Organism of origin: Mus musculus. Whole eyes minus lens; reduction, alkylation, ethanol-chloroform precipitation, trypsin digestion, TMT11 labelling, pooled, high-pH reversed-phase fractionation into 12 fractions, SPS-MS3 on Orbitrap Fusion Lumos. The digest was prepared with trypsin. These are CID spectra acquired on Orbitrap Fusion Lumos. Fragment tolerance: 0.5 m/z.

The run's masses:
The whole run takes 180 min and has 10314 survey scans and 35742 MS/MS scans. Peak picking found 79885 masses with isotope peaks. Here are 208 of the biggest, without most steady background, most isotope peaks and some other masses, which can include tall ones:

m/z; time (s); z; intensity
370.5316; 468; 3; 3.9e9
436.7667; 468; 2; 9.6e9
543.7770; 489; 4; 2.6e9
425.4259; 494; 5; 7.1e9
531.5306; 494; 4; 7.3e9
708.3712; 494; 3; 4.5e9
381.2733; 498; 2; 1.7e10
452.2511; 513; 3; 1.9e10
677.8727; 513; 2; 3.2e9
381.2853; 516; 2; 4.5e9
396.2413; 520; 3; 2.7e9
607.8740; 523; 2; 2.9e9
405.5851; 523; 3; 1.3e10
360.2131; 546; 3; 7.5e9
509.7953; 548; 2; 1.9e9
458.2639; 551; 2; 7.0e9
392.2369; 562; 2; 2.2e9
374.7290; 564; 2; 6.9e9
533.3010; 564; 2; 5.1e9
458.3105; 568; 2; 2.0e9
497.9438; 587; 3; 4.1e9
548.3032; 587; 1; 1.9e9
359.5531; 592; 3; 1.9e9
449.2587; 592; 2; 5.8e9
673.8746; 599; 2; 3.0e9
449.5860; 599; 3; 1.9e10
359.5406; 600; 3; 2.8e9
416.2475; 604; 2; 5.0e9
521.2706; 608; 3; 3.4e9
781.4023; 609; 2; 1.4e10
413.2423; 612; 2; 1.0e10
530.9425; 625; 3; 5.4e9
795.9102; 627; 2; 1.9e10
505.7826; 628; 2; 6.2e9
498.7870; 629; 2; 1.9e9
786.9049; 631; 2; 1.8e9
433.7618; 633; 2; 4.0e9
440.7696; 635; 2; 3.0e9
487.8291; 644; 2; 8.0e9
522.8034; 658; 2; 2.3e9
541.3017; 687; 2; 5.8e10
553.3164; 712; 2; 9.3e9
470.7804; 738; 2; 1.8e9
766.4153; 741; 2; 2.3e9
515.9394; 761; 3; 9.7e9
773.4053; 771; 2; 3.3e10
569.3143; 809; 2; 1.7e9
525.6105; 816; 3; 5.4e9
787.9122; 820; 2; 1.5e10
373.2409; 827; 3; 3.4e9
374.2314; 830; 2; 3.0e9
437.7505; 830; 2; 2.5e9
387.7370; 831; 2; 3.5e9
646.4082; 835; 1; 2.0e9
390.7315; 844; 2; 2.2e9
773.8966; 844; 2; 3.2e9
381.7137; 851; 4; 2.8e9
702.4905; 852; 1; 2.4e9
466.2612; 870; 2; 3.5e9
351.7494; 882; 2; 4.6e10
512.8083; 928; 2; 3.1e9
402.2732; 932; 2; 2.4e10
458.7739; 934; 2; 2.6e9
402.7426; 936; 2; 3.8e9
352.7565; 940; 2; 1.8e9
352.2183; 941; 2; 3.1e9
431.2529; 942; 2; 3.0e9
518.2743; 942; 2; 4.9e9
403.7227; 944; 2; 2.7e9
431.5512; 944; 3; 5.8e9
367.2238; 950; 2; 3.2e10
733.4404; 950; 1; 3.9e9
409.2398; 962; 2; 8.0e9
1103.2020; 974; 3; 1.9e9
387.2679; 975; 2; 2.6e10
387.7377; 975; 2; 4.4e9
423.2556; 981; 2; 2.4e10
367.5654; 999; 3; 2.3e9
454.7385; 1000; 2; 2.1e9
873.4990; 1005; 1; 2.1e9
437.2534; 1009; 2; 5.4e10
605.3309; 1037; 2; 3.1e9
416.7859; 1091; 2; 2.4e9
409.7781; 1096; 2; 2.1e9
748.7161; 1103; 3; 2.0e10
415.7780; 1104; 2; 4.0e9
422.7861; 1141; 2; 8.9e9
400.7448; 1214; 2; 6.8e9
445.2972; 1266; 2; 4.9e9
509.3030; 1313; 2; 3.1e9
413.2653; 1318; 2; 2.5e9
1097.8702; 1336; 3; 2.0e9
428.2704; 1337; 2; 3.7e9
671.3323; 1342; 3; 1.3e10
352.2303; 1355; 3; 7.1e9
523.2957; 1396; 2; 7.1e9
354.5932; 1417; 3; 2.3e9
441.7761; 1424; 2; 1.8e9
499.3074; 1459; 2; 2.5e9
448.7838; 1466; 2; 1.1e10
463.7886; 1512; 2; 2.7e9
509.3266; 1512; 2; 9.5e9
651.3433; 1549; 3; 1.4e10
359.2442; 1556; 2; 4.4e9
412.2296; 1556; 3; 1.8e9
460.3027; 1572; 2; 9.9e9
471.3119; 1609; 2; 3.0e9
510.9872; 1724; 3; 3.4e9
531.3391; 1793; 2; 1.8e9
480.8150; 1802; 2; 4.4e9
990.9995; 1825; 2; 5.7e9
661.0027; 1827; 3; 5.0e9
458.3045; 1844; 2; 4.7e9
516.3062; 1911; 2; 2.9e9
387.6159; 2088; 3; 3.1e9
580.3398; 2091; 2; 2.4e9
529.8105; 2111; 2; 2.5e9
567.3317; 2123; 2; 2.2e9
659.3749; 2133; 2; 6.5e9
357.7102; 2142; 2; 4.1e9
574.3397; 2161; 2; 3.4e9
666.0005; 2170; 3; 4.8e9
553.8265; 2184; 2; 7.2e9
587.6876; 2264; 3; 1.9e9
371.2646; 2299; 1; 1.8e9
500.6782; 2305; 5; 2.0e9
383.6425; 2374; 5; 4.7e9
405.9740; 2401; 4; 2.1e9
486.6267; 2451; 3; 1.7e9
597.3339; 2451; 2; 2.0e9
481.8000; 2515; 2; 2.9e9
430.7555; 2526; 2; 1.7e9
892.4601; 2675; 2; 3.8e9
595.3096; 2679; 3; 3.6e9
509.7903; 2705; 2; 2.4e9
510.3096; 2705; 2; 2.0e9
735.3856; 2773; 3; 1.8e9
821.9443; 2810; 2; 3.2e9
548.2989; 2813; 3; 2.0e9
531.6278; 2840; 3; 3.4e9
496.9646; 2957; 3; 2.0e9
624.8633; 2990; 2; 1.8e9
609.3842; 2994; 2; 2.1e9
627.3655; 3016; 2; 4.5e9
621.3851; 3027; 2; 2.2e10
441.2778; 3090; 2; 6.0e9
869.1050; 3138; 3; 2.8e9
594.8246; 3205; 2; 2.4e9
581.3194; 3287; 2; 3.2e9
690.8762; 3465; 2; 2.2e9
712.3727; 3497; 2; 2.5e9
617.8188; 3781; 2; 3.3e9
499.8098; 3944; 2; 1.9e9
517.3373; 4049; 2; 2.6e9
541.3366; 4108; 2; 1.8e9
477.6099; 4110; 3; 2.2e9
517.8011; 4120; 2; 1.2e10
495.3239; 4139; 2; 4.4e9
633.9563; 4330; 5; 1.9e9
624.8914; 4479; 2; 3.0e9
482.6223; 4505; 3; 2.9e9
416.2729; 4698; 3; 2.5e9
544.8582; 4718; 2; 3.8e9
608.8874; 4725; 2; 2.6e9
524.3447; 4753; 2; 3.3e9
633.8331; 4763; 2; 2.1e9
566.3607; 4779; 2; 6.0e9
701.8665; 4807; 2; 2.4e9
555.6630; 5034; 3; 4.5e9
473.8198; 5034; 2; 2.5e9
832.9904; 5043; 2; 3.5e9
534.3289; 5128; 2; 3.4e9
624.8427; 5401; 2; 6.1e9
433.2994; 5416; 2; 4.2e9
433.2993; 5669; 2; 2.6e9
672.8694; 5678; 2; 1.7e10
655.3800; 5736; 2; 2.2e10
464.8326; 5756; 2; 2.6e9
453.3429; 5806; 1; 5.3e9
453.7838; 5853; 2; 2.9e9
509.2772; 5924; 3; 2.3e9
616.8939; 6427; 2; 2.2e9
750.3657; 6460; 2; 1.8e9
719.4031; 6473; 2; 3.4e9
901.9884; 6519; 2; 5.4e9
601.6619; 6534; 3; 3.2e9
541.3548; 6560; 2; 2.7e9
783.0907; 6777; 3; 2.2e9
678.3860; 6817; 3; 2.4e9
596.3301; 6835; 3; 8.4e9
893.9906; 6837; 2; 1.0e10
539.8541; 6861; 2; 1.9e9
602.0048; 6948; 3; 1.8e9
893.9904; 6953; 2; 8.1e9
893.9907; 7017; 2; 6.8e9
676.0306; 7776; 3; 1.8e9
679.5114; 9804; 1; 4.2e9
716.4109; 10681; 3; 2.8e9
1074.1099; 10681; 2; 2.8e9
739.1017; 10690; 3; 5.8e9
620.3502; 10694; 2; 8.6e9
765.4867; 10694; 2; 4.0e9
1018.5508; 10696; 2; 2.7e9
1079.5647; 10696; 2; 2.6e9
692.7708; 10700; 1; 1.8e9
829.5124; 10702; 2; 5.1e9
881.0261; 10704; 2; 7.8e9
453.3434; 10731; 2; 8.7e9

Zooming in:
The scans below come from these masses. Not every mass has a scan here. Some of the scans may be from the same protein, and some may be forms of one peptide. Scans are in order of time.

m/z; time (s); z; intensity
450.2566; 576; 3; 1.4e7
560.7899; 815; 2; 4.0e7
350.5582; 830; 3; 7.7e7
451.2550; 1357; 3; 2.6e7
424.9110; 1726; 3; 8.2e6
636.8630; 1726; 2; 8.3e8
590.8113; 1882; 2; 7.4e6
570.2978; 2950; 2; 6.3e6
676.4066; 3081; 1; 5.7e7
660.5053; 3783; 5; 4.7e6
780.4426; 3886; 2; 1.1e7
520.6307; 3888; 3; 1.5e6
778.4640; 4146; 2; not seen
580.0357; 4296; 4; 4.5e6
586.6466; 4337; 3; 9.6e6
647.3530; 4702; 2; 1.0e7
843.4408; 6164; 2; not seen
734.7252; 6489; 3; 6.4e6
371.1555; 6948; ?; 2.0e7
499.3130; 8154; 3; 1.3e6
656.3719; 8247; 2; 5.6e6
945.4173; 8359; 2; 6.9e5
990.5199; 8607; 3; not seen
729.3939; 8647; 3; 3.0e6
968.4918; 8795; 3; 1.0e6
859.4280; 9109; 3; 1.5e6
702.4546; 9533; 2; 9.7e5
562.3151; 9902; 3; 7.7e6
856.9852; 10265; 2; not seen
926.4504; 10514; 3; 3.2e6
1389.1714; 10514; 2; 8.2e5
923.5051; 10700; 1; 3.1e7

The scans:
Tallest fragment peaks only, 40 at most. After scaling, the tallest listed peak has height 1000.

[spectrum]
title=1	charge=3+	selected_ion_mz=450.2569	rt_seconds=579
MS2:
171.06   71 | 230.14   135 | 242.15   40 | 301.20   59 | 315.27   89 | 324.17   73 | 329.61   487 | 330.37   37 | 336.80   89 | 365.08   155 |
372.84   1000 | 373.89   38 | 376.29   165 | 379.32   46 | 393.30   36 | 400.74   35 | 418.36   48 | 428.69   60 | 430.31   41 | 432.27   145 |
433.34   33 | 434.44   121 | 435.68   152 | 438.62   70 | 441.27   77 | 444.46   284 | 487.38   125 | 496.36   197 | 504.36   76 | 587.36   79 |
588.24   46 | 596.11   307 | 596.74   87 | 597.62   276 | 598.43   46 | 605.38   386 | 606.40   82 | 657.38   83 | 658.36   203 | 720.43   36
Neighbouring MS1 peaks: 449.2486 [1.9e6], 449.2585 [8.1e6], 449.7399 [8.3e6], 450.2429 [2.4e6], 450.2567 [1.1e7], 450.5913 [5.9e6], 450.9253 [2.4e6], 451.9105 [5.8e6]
Leading candidate: [TMT6plex]-RNEDTQK[TMT6plex]
P(correct): 95%
Source protein: Biorientation of chromosomes in cell division protein 1-like 1 (Bod1l, E9Q6J5)
Ion assignments: y1 at 376.29; y2 at 504.36; y3 at 605.38; y4 at 720.43; b3^2 at 315.27; b4^2 at 372.84; y3-H2O at 587.36; b6^2 or y2-NH3 at 487.38; p-H2O^3 at 444.46; y3 iso1 at 606.40

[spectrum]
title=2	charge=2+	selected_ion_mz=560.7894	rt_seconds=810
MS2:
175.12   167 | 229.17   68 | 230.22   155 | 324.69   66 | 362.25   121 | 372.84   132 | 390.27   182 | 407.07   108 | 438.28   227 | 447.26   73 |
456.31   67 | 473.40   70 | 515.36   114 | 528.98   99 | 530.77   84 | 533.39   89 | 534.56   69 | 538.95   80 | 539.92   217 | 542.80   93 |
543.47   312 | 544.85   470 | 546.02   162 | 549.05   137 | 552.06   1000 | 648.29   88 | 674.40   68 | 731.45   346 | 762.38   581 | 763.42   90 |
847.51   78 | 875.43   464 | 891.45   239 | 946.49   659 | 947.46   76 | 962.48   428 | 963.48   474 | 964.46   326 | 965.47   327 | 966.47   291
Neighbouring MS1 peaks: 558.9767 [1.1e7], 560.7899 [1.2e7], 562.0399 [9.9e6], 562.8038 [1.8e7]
Leading candidate: [TMT6plex]-C[Carbamidomethyl]GNSNLAR
P(correct): 99%
Source protein: Laminin subunit alpha-5 (Lama5, Q61001)
Ion assignments: y1 at 175.12; y4 at 473.40; y6 at 674.40; y7 at 731.45; b1 at 390.27; b2 at 447.26; b4 at 648.29; b5 at 762.38; b6 at 875.43; b7 at 946.49; y2-NH3 at 229.17; y4-NH3 at 456.31; a1 at 362.25; a3 at 533.39; a6 at 847.51; p-H2O^2 at 552.06; b5 iso1 at 763.42; b7 iso1 at 947.46

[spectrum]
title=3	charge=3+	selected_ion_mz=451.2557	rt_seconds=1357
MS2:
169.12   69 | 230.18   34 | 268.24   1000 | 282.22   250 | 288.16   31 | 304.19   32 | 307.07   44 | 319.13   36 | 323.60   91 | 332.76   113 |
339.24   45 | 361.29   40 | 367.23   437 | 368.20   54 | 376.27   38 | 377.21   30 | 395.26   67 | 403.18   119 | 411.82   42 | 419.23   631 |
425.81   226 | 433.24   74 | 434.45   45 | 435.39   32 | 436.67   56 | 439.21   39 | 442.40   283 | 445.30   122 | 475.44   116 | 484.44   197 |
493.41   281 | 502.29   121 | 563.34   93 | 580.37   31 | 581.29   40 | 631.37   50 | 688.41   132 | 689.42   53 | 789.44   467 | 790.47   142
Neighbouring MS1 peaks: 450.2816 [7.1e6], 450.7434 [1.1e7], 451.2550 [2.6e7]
Leading candidate: [TMT6plex]-HPVTGEVVER
P(correct): 99%
Source protein: Uncharacterized protein C6orf132 homolog (Q91Z58)
Ion assignments: y2 at 304.19; y3 at 403.18; y4 at 502.29; y5 at 631.37; y6 at 688.41; y7 at 789.44; y7^2 at 395.26; y9^2 at 493.41; b1 at 367.23; b3 at 563.34; b3^2 at 282.22; b4^2 at 332.76; b5^2 at 361.29; b6^2 at 425.81; b7^2 at 475.44; y9-H2O^2 at 484.44; b9-H2O^2 at 580.37; a1 at 339.24; b1 iso1 at 368.20; y6 iso1 at 689.42; y7 iso1 at 790.47

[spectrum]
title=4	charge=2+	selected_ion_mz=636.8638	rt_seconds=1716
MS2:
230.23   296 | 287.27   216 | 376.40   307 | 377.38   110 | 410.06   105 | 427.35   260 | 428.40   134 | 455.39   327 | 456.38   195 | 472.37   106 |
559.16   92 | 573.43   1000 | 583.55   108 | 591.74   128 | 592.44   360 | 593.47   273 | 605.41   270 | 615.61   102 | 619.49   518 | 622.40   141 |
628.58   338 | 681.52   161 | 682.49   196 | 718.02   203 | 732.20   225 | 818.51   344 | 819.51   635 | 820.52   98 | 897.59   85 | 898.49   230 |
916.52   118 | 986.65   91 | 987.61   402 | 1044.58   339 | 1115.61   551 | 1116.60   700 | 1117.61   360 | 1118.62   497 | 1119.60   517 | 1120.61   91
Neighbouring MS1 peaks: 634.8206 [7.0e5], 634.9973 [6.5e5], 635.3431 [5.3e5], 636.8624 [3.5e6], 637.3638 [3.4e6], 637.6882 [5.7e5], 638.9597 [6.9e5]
Leading candidate: [TMT6plex]-GPAPESEK[TMT6plex]
P(correct): 95%
Source protein: Mast cell carboxypeptidase A (Cpa3, P15089)
Ion assignments: y1 at 376.40; y3 at 592.44; y5 at 818.51; y5^2 at 410.06; y7 at 986.65; b1 at 287.27; b3 at 455.39; b5 at 681.52; b7 at 897.59; a3 at 427.35; y1 iso1 at 377.38

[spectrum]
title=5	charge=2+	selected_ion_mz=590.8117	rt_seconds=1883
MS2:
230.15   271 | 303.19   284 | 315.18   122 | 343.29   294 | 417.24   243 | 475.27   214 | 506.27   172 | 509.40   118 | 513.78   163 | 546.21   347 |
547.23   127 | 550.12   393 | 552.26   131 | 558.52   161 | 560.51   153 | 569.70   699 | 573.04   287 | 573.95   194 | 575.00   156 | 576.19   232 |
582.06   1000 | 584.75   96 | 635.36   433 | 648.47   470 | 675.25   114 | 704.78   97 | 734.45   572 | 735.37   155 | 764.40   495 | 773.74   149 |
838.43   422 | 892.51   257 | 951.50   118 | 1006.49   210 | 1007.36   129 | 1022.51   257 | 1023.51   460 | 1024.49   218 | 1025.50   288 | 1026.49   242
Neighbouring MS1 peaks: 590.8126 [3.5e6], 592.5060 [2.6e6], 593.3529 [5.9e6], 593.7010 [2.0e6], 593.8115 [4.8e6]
Leading candidate: [TMT6plex]-IYEEQNR
P(correct): 99%
Source protein: Histone-lysine N-methyltransferase 2D (Kmt2d, Q6PDK2)
Ion assignments: y3 at 417.24; y4 at 546.21; y5 at 675.25; y6 at 838.43; b1 at 343.29; b2 at 506.27; b3 at 635.36; b4 at 764.40; b5 at 892.51; b6 at 1006.49; a1 at 315.18; p-H2O^2 at 582.06; y4 iso1 at 547.23; b6 iso1 at 1007.36

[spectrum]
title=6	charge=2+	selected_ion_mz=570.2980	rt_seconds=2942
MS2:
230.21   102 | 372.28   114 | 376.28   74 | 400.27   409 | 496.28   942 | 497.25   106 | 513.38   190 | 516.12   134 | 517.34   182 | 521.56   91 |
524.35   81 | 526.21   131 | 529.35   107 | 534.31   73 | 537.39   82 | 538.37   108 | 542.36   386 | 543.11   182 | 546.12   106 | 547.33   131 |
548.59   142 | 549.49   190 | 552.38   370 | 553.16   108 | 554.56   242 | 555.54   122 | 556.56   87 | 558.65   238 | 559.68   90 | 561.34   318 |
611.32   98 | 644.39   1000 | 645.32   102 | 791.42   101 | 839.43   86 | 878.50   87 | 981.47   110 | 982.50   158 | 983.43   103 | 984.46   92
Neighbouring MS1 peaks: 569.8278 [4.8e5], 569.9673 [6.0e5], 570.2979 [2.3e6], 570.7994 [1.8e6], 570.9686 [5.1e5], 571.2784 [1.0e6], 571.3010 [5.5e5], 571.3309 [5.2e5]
Leading candidate: [TMT6plex]-AVEDFSSR
P(correct): 99%
Source protein: Baculoviral IAP repeat-containing protein 2 (Birc2, Q62210)
Ion assignments: y4 at 496.28; y5 at 611.32; y7 at 839.43; b2 at 400.27; b3 at 529.35; b4 at 644.39; b5 at 791.42; b6 at 878.50; a2 at 372.28; p-H2O^2 at 561.34; y4 iso1 at 497.25; b4 iso1 at 645.32

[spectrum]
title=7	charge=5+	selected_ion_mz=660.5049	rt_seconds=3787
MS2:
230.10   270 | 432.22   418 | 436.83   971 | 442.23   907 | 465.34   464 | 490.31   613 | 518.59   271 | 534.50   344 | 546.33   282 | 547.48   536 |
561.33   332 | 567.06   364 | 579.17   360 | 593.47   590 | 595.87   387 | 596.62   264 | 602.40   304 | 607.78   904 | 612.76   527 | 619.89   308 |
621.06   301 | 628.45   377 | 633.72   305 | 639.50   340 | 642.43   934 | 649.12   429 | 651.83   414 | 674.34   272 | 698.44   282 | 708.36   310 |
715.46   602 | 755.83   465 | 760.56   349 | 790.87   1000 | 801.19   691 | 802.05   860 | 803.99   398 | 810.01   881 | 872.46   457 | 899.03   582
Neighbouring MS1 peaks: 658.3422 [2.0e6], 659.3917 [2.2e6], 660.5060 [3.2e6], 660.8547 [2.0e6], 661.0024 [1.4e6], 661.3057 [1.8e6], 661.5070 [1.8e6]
Leading candidate: no confident match

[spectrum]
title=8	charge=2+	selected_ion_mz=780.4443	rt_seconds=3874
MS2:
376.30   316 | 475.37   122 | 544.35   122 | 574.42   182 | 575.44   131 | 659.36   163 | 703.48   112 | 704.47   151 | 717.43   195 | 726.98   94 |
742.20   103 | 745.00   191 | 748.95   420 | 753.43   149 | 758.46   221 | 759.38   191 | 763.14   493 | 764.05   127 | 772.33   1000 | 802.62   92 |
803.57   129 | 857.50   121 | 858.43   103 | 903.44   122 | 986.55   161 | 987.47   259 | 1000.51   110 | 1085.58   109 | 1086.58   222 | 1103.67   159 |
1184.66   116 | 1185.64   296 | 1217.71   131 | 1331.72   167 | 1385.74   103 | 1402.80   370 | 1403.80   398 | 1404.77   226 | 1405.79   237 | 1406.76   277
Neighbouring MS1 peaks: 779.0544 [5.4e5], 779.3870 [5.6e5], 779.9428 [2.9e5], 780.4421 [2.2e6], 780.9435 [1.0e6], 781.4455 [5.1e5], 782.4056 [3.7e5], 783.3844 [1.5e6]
Leading candidate: [TMT6plex]-NNGGGEVEVVK[TMT6plex]
P(correct): 99%
Source protein: N-myc-interactor (Nmi, O35309)
Ion assignments: y1 at 376.30; y2 at 475.37; y3 at 574.42; y4 at 703.48; y5 at 802.62; b6 at 758.46; b7 at 857.50; b8 at 986.55; b9 at 1085.58; b10 at 1184.66; a4 at 544.35; p-NH3^2 at 772.33

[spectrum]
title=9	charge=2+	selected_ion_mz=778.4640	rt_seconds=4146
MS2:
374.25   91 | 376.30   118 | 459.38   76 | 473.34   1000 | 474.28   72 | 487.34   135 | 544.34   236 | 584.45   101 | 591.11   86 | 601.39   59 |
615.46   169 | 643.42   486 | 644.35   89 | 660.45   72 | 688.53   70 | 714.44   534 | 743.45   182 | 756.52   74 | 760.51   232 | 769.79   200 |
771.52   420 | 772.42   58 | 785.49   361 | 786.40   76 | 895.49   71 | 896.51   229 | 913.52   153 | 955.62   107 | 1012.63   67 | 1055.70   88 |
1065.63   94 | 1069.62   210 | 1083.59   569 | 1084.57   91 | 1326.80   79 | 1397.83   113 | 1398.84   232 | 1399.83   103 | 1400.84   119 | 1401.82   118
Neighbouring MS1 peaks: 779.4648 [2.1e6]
Leading candidate: [TMT6plex]-GSLGVQPSQPK[TMT6plex]
P(correct): 99%
Source protein: Sterile alpha motif domain-containing protein 11 (Samd11, Q1RNF8)
Ion assignments: y1 at 376.30; y2 at 473.34; y3 at 601.39; y4 at 688.53; y5 at 785.49; y6 at 913.52; y7 at 1012.63; y8 at 1069.62; b2 at 374.25; b3 at 487.34; b4 at 544.34; b5 at 643.42; b6 at 771.52; b8 at 955.62; b9 at 1083.59; y3-NH3 at 584.45; y6-H2O at 895.49; y6-NH3 at 896.51; b9-H2O at 1065.63; a3 at 459.38; a5 at 615.46; a6 at 743.45; p-H2O^2 at 769.79; y2 iso1 at 474.28; b5 iso1 at 644.35; b6 iso1 at 772.42; y5 iso1 at 786.40; b9 iso1 at 1084.57

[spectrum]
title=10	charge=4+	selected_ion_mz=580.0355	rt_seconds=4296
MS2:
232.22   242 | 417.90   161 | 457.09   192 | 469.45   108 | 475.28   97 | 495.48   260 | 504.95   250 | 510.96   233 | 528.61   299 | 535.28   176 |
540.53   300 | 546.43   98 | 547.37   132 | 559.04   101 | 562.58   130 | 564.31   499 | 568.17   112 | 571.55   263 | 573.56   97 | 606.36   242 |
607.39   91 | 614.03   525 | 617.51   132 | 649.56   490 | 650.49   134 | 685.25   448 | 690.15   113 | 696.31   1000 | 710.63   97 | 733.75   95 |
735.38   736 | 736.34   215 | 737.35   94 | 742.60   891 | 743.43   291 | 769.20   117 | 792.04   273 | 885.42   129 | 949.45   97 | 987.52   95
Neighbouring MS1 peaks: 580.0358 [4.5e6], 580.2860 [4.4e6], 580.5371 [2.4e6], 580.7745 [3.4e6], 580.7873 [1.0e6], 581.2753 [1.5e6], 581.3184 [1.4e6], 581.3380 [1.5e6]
Leading candidate: [TMT6plex]-SSMAEVDAAM[Oxidation]AARPHSIDGR
P(correct): 95%
Source protein: Heterogeneous nuclear ribonucleoproteins A2/B1 (Hnrnpa2b1, O88569)
Ion assignments: y2 at 232.22; y5 at 547.37; y8^2 at 469.45; y9^2 at 504.95; y10^2 at 540.53; y11^2 at 614.03; y12^2 at 649.56; y13^2 at 685.25; y13^3 at 457.09; y14^2 at 742.60; y14^3 at 495.48; y15^2 at 792.04; y15^3 at 528.61; y16^3 at 571.55; b3 at 535.28; b4 at 606.36; b5 at 735.38; b7 at 949.45; b8^2 at 510.96; b13^2 at 769.20; b18^3 at 696.31; b4 iso1 at 607.39; b5 iso1 at 736.34

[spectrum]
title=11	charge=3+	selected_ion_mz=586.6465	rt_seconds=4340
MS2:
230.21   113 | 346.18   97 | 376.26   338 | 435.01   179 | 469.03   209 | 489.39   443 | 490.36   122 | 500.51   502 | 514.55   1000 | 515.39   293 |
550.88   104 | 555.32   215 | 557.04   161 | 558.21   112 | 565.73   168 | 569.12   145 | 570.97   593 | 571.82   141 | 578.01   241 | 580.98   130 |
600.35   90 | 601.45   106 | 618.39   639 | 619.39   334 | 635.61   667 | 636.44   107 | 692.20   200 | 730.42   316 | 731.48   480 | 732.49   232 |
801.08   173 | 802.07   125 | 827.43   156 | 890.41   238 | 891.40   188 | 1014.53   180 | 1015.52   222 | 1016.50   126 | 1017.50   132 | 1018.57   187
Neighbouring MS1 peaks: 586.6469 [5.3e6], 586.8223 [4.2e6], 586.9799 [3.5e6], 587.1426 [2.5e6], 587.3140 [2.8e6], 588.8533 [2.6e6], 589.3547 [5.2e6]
Leading candidate: [TMT6plex]-NEGAEC[Carbamidomethyl]HLELK[TMT6plex]
P(correct): 99%
Source protein: PHD finger protein 3 (Phf3, B2RQG2)
Ion assignments: y1 at 376.26; y2 at 489.39; y3 at 618.39; y4 at 731.48; y5^2 at 435.01; b5 at 730.42; b6 at 890.41; b8^2 at 570.97; b9^2 at 635.61; b10^2 at 692.20; y3-H2O at 600.35; b7^2 or y6^2 at 514.55; b4 or y3-NH3 at 601.45; p-H2O^3 at 580.98; y2 iso1 at 490.36; y3 iso1 at 619.39; y4 iso1 at 732.49

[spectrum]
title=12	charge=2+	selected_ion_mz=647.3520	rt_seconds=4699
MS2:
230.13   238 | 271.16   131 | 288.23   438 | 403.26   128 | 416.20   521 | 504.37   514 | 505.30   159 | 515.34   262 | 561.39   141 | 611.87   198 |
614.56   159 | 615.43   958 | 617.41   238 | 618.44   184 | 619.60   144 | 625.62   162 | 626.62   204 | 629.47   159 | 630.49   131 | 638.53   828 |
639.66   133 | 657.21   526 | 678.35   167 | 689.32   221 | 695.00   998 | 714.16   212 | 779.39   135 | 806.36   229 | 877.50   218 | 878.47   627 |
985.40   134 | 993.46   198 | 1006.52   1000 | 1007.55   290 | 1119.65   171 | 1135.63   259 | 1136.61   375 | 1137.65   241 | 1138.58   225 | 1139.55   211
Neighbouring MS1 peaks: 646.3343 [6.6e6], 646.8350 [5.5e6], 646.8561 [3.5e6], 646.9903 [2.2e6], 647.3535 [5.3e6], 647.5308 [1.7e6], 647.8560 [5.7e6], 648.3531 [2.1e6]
Leading candidate: [TMT6plex]-ADVYQAELR
P(correct): 99%
Source protein: Glial fibrillary acidic protein (Gfap, P03995)
Ion assignments: y2 at 288.23; y6 at 779.39; y7 at 878.47; y8 at 993.46; b2 at 416.20; b3 at 515.34; b4 at 678.35; b5 at 806.36; b6 at 877.50; b7 at 1006.52; b8 at 1119.65; y2-NH3 at 271.16; p-H2O^2 at 638.53; b7 iso1 at 1007.55

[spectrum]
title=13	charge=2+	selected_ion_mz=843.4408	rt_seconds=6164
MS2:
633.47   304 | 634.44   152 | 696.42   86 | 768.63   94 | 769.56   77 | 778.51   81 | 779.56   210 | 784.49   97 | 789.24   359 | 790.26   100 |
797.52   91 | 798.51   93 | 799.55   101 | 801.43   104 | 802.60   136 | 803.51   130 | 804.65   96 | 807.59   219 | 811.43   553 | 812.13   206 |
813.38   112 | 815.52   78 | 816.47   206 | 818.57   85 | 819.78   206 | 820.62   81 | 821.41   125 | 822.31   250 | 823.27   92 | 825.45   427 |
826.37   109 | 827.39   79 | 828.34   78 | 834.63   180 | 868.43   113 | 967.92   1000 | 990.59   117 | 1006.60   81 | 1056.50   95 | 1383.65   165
Leading candidate: none found

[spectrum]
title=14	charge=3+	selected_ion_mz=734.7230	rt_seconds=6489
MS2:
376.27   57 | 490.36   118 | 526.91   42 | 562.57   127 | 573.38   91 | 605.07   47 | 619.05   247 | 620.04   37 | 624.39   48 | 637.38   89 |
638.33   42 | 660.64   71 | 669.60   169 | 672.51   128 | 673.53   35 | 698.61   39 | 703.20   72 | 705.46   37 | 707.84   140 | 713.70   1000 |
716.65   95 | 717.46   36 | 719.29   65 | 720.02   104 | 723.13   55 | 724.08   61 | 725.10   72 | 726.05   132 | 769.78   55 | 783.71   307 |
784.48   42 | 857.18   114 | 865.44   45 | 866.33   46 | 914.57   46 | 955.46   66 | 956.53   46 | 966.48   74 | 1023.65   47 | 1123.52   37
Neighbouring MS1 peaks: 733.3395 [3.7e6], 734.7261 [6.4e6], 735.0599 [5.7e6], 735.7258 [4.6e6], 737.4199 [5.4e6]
Leading candidate: [TMT6plex]-RYEGGYPALTEVM[Oxidation]NK[TMT6plex]
P(correct): 99%
Source protein: Protein NipSnap homolog 2 (Nipsnap2, O55126)
Ion assignments: y1 at 376.27; y2 at 490.36; y3 at 637.38; y5 at 865.44; y6 at 966.48; y9^2 at 624.39; b6 at 955.46; b7^2 at 526.91; b8 at 1123.52; b8^2 at 562.57; b9^2 at 619.05; b10^2 at 669.60; b12^2 at 783.71; b13^2 at 857.18; y3 iso1 at 638.33; b6 iso1 at 956.53

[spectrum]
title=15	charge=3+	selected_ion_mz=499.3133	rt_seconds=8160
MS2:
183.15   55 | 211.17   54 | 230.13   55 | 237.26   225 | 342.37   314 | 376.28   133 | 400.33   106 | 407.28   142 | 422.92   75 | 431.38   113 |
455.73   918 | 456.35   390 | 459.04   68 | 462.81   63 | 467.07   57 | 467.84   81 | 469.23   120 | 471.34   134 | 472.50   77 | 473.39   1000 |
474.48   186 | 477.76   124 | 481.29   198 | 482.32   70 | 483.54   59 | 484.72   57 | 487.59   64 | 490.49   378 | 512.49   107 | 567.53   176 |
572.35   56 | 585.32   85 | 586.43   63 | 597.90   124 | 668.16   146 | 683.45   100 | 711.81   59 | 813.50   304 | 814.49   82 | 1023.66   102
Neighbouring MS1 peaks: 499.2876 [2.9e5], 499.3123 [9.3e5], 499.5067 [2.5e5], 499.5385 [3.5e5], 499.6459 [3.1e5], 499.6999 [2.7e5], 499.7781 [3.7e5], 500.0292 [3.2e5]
Leading candidate: [TMT6plex]-QVQLDPLPK[TMT6plex]
P(correct): 99%
Source protein: SWI/SNF-related matrix-associated actin-dependent regulator of chromatin subfamily A-like protein 1 (Smarcal1, Q8BJL0)
Ion assignments: y1 at 376.28; y2 at 473.39; y2^2 at 237.26; y4 at 683.45; y4^2 at 342.37; b3 at 585.32; b5 at 813.50; b5^2 at 407.28; b6^2 at 455.73; b7 at 1023.66; b7^2 at 512.49; y2 iso1 at 474.48; b5 iso1 at 814.49

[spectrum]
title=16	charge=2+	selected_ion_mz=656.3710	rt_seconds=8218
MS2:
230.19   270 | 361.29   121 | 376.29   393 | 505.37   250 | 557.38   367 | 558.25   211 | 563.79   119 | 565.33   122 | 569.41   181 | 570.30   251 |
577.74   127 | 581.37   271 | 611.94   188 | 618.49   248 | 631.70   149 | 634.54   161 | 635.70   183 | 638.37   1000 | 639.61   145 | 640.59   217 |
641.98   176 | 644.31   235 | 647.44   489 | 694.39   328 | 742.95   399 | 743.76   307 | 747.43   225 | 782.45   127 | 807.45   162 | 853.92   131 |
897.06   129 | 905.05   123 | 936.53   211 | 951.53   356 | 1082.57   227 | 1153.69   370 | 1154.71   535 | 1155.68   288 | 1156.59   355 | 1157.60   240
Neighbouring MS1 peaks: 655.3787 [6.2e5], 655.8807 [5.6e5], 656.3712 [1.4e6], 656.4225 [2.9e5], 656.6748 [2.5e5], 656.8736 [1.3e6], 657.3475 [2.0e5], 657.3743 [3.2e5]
Leading candidate: [TMT6plex]-MGFEIEK[TMT6plex]
P(correct): 99%
Source protein: Ataxin-10 (Atxn10, P28658)
Ion assignments: y1 at 376.29; y2 at 505.37; y3 at 618.49; y4 at 747.43; y6 at 951.53; b1 at 361.29; b3 at 565.33; b4 at 694.39; b5 at 807.45; b6 at 936.53; p-H2O^2 at 647.44

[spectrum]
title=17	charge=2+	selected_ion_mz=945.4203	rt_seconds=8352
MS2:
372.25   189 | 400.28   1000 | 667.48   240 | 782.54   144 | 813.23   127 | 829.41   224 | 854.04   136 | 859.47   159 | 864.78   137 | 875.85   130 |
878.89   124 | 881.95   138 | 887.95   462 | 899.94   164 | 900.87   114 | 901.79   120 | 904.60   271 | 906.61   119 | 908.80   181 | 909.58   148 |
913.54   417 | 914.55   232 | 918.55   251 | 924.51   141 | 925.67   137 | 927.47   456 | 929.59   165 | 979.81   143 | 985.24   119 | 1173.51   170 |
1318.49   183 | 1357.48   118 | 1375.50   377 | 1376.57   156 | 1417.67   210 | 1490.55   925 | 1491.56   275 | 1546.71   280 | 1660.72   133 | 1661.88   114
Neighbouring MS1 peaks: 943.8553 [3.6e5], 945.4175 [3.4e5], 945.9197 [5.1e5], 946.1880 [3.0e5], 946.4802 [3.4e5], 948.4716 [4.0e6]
Leading candidate: [TMT6plex]-GIPGLDM[Oxidation]EDDEEGGGGP
P(correct): 99%
Source protein: A-kinase anchor protein 8-like (Akap8l, Q9R0L7)
Ion assignments: y15 at 1490.55; b2 at 400.28; b5 at 667.48; b6 at 782.54; b7 at 929.59; b9 at 1173.51; b11 at 1417.67; b12 at 1546.71; b14 at 1660.72; y13-H2O at 1318.49; y14-H2O at 1375.50; a2 at 372.25; y14-H2O iso1 at 1376.57; y15 iso1 at 1491.56; b14 iso1 at 1661.88

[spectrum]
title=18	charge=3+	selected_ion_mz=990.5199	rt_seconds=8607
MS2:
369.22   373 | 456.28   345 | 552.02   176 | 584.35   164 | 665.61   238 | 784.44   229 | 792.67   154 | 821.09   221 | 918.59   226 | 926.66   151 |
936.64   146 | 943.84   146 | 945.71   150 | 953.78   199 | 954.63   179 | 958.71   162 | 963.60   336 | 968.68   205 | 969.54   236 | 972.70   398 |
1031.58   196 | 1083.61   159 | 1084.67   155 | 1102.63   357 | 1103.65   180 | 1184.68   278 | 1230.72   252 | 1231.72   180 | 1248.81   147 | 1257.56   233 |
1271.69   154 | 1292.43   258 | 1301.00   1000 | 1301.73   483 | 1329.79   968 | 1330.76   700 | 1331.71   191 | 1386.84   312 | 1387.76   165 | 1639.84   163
Leading candidate: [TMT6plex]-VASSSQELAQVGPAAM[Oxidation]LNGQSLQSPPR as its M+1 isotope
P(correct): 55%
Other possibilities: [TMT6plex]-VASSSQELAQVGP[Oxidation]AAMLNGQSLQSPPR as its M+1 isotope 25%; [TMT6plex]-VASSSQELAQVGPAAM[Oxidation]LN[Deamidated]GQSLQSPPR 10%
Source protein: Synaptopodin 2-like protein (Synpo2l, Q8BWB1)
Ion assignments, assuming the first: y3 at 369.22; y4 at 456.28; y5 at 584.35; y7 at 784.44; y9 at 969.54; y10 at 1083.61; y16 at 1639.84; b7 at 918.59; b8 at 1031.58; b9 at 1102.63; b9^2 at 552.02; b10 at 1230.72; b11 at 1329.79; b11^2 at 665.61; b12 at 1386.84; b17^2 at 943.84; b23^2 at 1257.56; b24^2 at 1301.00; a11 at 1301.73; b9 iso1 at 1103.65; b10 iso1 at 1231.72; b11 iso1 at 1330.76; b12 iso1 at 1387.76

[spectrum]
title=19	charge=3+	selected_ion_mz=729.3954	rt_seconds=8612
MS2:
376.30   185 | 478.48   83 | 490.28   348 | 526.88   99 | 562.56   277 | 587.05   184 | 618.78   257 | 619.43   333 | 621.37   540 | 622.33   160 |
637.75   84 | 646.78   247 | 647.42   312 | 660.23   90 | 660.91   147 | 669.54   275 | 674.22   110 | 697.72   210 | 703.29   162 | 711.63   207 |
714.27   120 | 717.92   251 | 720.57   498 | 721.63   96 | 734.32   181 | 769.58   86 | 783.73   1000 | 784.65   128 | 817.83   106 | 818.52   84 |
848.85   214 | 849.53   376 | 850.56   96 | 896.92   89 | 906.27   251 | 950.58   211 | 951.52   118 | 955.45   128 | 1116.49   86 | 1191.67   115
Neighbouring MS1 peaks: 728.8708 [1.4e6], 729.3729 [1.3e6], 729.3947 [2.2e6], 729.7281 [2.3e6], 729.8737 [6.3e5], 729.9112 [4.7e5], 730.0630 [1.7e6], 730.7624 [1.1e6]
Compared with scan 14, this peptide measures about 15.98 Da lighter. The peaks in common include that scan's b6, b7^2, b8^2, b9^2, b10^2, b12^2, y1 and y2. Moved by the same mass, divided by the ion's charge: scan 14's b13^2 to 848.85, y3 to 621.37, y5 to 849.53, y6 to 950.58.
Leading candidate: [TMT6plex]-RYEGGYPALTEVMNK[TMT6plex]
P(correct): 99%
Source protein: Protein NipSnap homolog 2 (Nipsnap2, O55126)
Ion assignments: y1 at 376.30; y2 at 490.28; y3 at 621.37; y4 at 720.57; y5 at 849.53; y6 at 950.58; b6 at 955.45; b6^2 at 478.48; b7^2 at 526.88; b8^2 at 562.56; b9^2 at 618.78; b10^2 at 669.54; b11^2 at 734.32; b12^2 at 783.73; b13^2 at 848.85; b14^2 at 906.27; b14-H2O^2 at 896.92; y3 iso1 at 622.33; y4 iso1 at 721.63; y5 iso1 at 850.56; y6 iso1 at 951.52

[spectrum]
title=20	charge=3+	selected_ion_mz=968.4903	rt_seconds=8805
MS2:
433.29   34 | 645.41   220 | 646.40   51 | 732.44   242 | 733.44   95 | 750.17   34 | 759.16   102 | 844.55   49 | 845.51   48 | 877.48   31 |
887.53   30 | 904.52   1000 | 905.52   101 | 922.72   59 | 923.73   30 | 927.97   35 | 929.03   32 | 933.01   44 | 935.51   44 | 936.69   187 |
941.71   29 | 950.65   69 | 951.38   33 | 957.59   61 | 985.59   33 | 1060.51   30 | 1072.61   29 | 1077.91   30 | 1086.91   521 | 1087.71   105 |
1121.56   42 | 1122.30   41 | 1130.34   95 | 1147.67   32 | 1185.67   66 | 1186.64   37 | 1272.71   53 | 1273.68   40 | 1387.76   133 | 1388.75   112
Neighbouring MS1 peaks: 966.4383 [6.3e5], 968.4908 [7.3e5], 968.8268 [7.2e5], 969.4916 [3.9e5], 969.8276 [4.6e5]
Leading candidate: [TMT6plex]-GSAGNEVIDLSDPASNSTNLSPDGK[TMT6plex]
P(correct): 99%
Source protein: NEDD4-binding protein 1 (N4bp1, Q6A037)
Ion assignments: y2 at 433.29; y4 at 645.41; y5 at 732.44; y8 at 1060.51; y9 at 1147.67; y13^2 at 759.16; b7 at 844.55; b8 at 957.59; b9 at 1072.61; b10 at 1185.67; b11 at 1272.71; b12 at 1387.76; b17^2 at 922.72; b20^2 at 1086.91; b21^2 at 1130.34; y4 iso1 at 646.40; y5 iso1 at 733.44; b10 iso1 at 1186.64; b11 iso1 at 1273.68; b12 iso1 at 1388.75

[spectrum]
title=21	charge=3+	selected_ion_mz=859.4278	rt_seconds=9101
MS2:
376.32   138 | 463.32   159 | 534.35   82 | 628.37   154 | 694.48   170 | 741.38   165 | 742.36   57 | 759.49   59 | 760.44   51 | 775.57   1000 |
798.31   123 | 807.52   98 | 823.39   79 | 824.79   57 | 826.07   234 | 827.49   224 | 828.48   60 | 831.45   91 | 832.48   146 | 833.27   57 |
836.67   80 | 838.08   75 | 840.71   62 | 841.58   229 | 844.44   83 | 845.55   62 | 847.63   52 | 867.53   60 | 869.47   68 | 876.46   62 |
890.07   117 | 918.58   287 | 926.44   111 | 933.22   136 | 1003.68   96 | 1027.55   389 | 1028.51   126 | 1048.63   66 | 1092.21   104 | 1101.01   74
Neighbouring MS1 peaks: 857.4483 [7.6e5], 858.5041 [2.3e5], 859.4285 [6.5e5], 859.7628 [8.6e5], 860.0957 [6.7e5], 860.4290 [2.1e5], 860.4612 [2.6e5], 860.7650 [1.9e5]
Leading candidate: [Acetyl]-AASEVAGLGAGTPSPSESSALC[Carbamidomethyl]ASK[TMT6plex]
P(correct): 99%
Source protein: RING finger protein 214 (Rnf214, Q8BFU3)
Ion assignments: y1 at 376.32; y2 at 463.32; y3 at 534.35; y4 at 694.48; y5 at 807.52; y13^2 at 775.57; y14^2 at 826.07; y16^2 at 890.07; y17^2 at 918.58; y19^2 at 1003.68; b7 at 628.37; b8 at 741.38; b9 at 798.31; b10 at 869.47; b11 at 926.44; b12 at 1027.55; b24^2 at 1101.01; b20-H2O^2 at 876.46; b21-H2O^2 at 933.22; b23-H2O^2 at 1048.63; b24-H2O^2 at 1092.21; b8 iso1 at 742.36; b12 iso1 at 1028.51

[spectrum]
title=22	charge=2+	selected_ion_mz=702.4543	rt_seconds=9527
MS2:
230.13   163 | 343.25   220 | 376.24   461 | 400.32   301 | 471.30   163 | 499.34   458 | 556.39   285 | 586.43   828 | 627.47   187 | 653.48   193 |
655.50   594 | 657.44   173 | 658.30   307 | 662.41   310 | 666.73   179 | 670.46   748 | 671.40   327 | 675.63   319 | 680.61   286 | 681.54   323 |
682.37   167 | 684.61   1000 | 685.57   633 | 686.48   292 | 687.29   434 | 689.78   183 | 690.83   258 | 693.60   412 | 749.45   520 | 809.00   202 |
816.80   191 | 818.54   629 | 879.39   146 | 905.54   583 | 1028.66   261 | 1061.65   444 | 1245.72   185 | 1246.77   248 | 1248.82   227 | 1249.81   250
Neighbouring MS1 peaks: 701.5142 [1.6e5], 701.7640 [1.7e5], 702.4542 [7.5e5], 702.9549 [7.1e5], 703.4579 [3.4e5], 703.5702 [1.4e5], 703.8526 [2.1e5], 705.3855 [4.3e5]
Leading candidate: [TMT6plex]-LGVGVYPIK[TMT6plex]
P(correct): 99%
Source protein: Membrane-associated phosphatidylinositol transfer protein 2 (Pitpnm2, Q6ZPQ6)
Ion assignments: y1 at 376.24; y3 at 586.43; y4 at 749.45; y6 at 905.54; y8 at 1061.65; b1 at 343.25; b2 at 400.32; b3 at 499.34; b4 at 556.39; b5 at 655.50; b6 at 818.54; b8 at 1028.66; a5 at 627.47; a3 or y2-H2O at 471.30; p-H2O^2 at 693.60

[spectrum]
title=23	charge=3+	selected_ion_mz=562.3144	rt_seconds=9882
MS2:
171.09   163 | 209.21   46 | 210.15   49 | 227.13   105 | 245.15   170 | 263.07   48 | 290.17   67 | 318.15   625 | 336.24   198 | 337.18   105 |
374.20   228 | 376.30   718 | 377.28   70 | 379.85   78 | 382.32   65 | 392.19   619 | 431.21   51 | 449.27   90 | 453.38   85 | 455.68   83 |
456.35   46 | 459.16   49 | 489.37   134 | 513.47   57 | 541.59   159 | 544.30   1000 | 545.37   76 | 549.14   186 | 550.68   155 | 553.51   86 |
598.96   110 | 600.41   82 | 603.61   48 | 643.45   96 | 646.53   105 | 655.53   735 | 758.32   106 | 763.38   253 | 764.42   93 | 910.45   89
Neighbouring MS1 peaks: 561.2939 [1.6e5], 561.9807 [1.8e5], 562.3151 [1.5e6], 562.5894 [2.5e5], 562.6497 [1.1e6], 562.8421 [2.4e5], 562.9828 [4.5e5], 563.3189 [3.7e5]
Leading candidate: [TMT6plex]-LQEYFDGNLK[TMT6plex]
P(correct): 99%
Source protein: Protein disulfide-isomerase A3 (Pdia3, P27773)
Ion assignments: y1 at 376.30; y2 at 489.37; y2^2 at 245.15; y3 at 603.61; b3 at 600.41; b4 at 763.38; b4^2 at 382.32; b5 at 910.45; b5^2 at 455.68; b6^2 at 513.47; b7^2 at 541.59; b9^2 at 655.53; y4-NH3 at 643.45; b9-H2O^2 at 646.53; b8^2 or y8-H2O^2 at 598.96; y1 iso1 at 377.28; b4 iso1 at 764.42

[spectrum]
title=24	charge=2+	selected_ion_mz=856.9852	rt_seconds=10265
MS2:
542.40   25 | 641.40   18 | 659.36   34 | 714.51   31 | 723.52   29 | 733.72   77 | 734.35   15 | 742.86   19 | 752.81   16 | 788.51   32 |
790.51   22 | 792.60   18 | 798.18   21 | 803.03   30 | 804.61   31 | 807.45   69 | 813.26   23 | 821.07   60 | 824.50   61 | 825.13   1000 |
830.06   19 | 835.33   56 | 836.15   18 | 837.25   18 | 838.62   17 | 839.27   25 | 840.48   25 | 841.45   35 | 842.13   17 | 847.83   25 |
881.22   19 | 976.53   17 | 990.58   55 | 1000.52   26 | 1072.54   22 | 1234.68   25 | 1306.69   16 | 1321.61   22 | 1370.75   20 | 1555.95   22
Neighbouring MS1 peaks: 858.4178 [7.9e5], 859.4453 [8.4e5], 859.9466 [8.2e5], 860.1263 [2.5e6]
Leading candidate: [TMT6plex]-LAQVFSDM[Oxidation]ISK[TMT6plex]
P(correct): 90%
Source protein: Transferrin receptor protein 1 (Tfrc, Q62351)
Ion assignments: y4 at 723.52; y7 at 1072.54; b3 at 542.40; b4 at 641.40; b5 at 788.51; b7 at 990.58

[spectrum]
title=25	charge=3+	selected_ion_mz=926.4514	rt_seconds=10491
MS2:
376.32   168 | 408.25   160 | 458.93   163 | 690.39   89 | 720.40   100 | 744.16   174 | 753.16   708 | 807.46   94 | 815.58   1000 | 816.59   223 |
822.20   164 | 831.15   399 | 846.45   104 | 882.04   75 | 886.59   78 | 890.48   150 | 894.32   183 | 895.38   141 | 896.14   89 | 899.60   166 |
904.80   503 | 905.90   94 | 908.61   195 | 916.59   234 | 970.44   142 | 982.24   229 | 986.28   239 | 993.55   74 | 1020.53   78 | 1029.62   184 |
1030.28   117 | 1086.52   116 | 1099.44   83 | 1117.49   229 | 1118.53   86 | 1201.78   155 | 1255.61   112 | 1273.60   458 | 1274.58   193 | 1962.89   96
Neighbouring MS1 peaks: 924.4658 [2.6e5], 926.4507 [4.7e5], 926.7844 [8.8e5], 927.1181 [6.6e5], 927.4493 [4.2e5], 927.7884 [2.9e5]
Leading candidate: STEEC[Carbamidomethyl]LSYFGVSETTGLTPDQVK[TMT6plex]
P(correct): 90%
Source protein: Sarcoplasmic/endoplasmic reticulum calcium ATPase 1 (Atp2a1, Q8R429)
Ion assignments: y1 at 376.32; y5 at 815.58; y5^2 at 408.25; y6 at 916.59; y6^2 at 458.93; y7 at 1029.62; y12^2 at 753.16; y14^2 at 831.15; y15^2 at 904.80; y16^2 at 986.28; b6 at 720.40; b7 at 807.46; b8 at 970.44; b9 at 1117.49; b11 at 1273.60; b15^2 at 846.45; b18 at 1962.89; b18^2 at 982.24; b22^2 at 1201.78; y6-NH3 at 899.60; y12-H2O^2 at 744.16; y14-H2O^2 at 822.20; y17-H2O^2 at 1020.53; b9-H2O at 1099.44; b11-H2O at 1255.61; y18^2 or y8 at 1086.52; y5 iso1 at 816.59; b9 iso1 at 1118.53; b11 iso1 at 1274.58

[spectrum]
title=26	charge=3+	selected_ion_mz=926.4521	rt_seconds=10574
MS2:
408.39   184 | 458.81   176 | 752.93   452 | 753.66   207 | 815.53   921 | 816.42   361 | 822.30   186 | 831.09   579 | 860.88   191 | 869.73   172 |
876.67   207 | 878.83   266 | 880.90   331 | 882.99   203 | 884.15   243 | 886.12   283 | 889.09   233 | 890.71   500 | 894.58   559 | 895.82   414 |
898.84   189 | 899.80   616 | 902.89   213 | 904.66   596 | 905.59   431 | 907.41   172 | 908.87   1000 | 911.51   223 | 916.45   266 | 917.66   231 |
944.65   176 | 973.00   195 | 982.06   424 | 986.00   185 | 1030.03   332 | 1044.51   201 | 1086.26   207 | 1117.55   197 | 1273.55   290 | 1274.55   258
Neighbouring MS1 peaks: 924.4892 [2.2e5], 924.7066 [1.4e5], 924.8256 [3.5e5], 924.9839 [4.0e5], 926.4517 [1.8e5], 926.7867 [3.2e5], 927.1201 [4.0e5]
The same precursor as scan 25. Recurring here: scan 25's y5, y5^2, y6, y6^2, y12^2, y14^2, y15^2 and y16^2.
Leading candidate: STEEC[Carbamidomethyl]LSYFGVSETTGLTPDQVK[TMT6plex]
P(correct): 90%
Source protein: Sarcoplasmic/endoplasmic reticulum calcium ATPase 1 (Atp2a1, Q8R429)
Ion assignments: y5 at 815.53; y5^2 at 408.39; y6 at 916.45; y6^2 at 458.81; y12^2 at 752.93; y14^2 at 831.09; y15^2 at 904.66; y16^2 at 986.00; y17^2 at 1030.03; y18^2 at 1086.26; b9 at 1117.55; b11 at 1273.55; b18^2 at 982.06; b18-H2O^2 at 973.00; y5 iso1 at 816.42; b11 iso1 at 1274.55

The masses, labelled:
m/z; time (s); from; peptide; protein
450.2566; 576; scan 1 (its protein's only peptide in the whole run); [TMT6plex]-RNEDTQK[TMT6plex]; Bod1l (rests on one peptide)
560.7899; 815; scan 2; [TMT6plex]-C[Carbamidomethyl]GNSNLAR; Lama5
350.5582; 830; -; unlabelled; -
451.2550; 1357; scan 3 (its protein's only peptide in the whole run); [TMT6plex]-HPVTGEVVER; Uncharacterized protein C6orf132 homolog (Q91Z58) (rests on one peptide)
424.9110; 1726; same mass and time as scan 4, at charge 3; [TMT6plex]-GPAPESEK[TMT6plex]; Cpa3
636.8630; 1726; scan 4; [TMT6plex]-GPAPESEK[TMT6plex]; Cpa3
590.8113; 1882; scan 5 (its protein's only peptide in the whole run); [TMT6plex]-IYEEQNR; Kmt2d (rests on one peptide)
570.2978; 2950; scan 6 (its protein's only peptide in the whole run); [TMT6plex]-AVEDFSSR; Birc2 (rests on one peptide)
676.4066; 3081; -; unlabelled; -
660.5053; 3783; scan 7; unlabelled; -
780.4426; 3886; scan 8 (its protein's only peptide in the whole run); [TMT6plex]-NNGGGEVEVVK[TMT6plex]; Nmi (rests on one peptide)
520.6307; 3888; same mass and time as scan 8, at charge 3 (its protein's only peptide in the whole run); [TMT6plex]-NNGGGEVEVVK[TMT6plex]; Nmi (rests on one peptide)
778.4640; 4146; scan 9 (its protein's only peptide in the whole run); [TMT6plex]-GSLGVQPSQPK[TMT6plex]; Samd11 (rests on one peptide)
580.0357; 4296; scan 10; [TMT6plex]-SSMAEVDAAM[Oxidation]AARPHSIDGR; Hnrnpa2b1
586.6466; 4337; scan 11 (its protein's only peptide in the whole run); [TMT6plex]-NEGAEC[Carbamidomethyl]HLELK[TMT6plex]; Phf3 (rests on one peptide)
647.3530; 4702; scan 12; [TMT6plex]-ADVYQAELR; Gfap
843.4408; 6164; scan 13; unlabelled; -
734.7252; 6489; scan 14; [TMT6plex]-RYEGGYPALTEVM[Oxidation]NK[TMT6plex]; Nipsnap2
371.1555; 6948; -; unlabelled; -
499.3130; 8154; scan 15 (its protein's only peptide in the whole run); [TMT6plex]-QVQLDPLPK[TMT6plex]; Smarcal1 (rests on one peptide)
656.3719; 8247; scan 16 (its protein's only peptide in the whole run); [TMT6plex]-MGFEIEK[TMT6plex]; Atxn10 (rests on one peptide)
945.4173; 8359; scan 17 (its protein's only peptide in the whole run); [TMT6plex]-GIPGLDM[Oxidation]EDDEEGGGGP; Akap8l (rests on one peptide)
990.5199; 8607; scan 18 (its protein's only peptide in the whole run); [TMT6plex]-VASSSQELAQVGPAAM[Oxidation]LNGQSLQSPPR as its M+1 isotope (modification uncertain); Synpo2l (rests on one peptide)
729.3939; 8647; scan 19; [TMT6plex]-RYEGGYPALTEVMNK[TMT6plex]; Nipsnap2
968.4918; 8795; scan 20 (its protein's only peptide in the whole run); [TMT6plex]-GSAGNEVIDLSDPASNSTNLSPDGK[TMT6plex]; N4bp1 (rests on one peptide)
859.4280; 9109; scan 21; [Acetyl]-AASEVAGLGAGTPSPSESSALC[Carbamidomethyl]ASK[TMT6plex]; Rnf214
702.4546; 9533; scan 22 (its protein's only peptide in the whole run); [TMT6plex]-LGVGVYPIK[TMT6plex]; Pitpnm2 (rests on one peptide)
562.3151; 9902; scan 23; [TMT6plex]-LQEYFDGNLK[TMT6plex]; Pdia3
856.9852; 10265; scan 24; [TMT6plex]-LAQVFSDM[Oxidation]ISK[TMT6plex]; Tfrc
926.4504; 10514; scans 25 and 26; STEEC[Carbamidomethyl]LSYFGVSETTGLTPDQVK[TMT6plex]; Atp2a1
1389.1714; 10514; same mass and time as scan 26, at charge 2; STEEC[Carbamidomethyl]LSYFGVSETTGLTPDQVK[TMT6plex]; Atp2a1
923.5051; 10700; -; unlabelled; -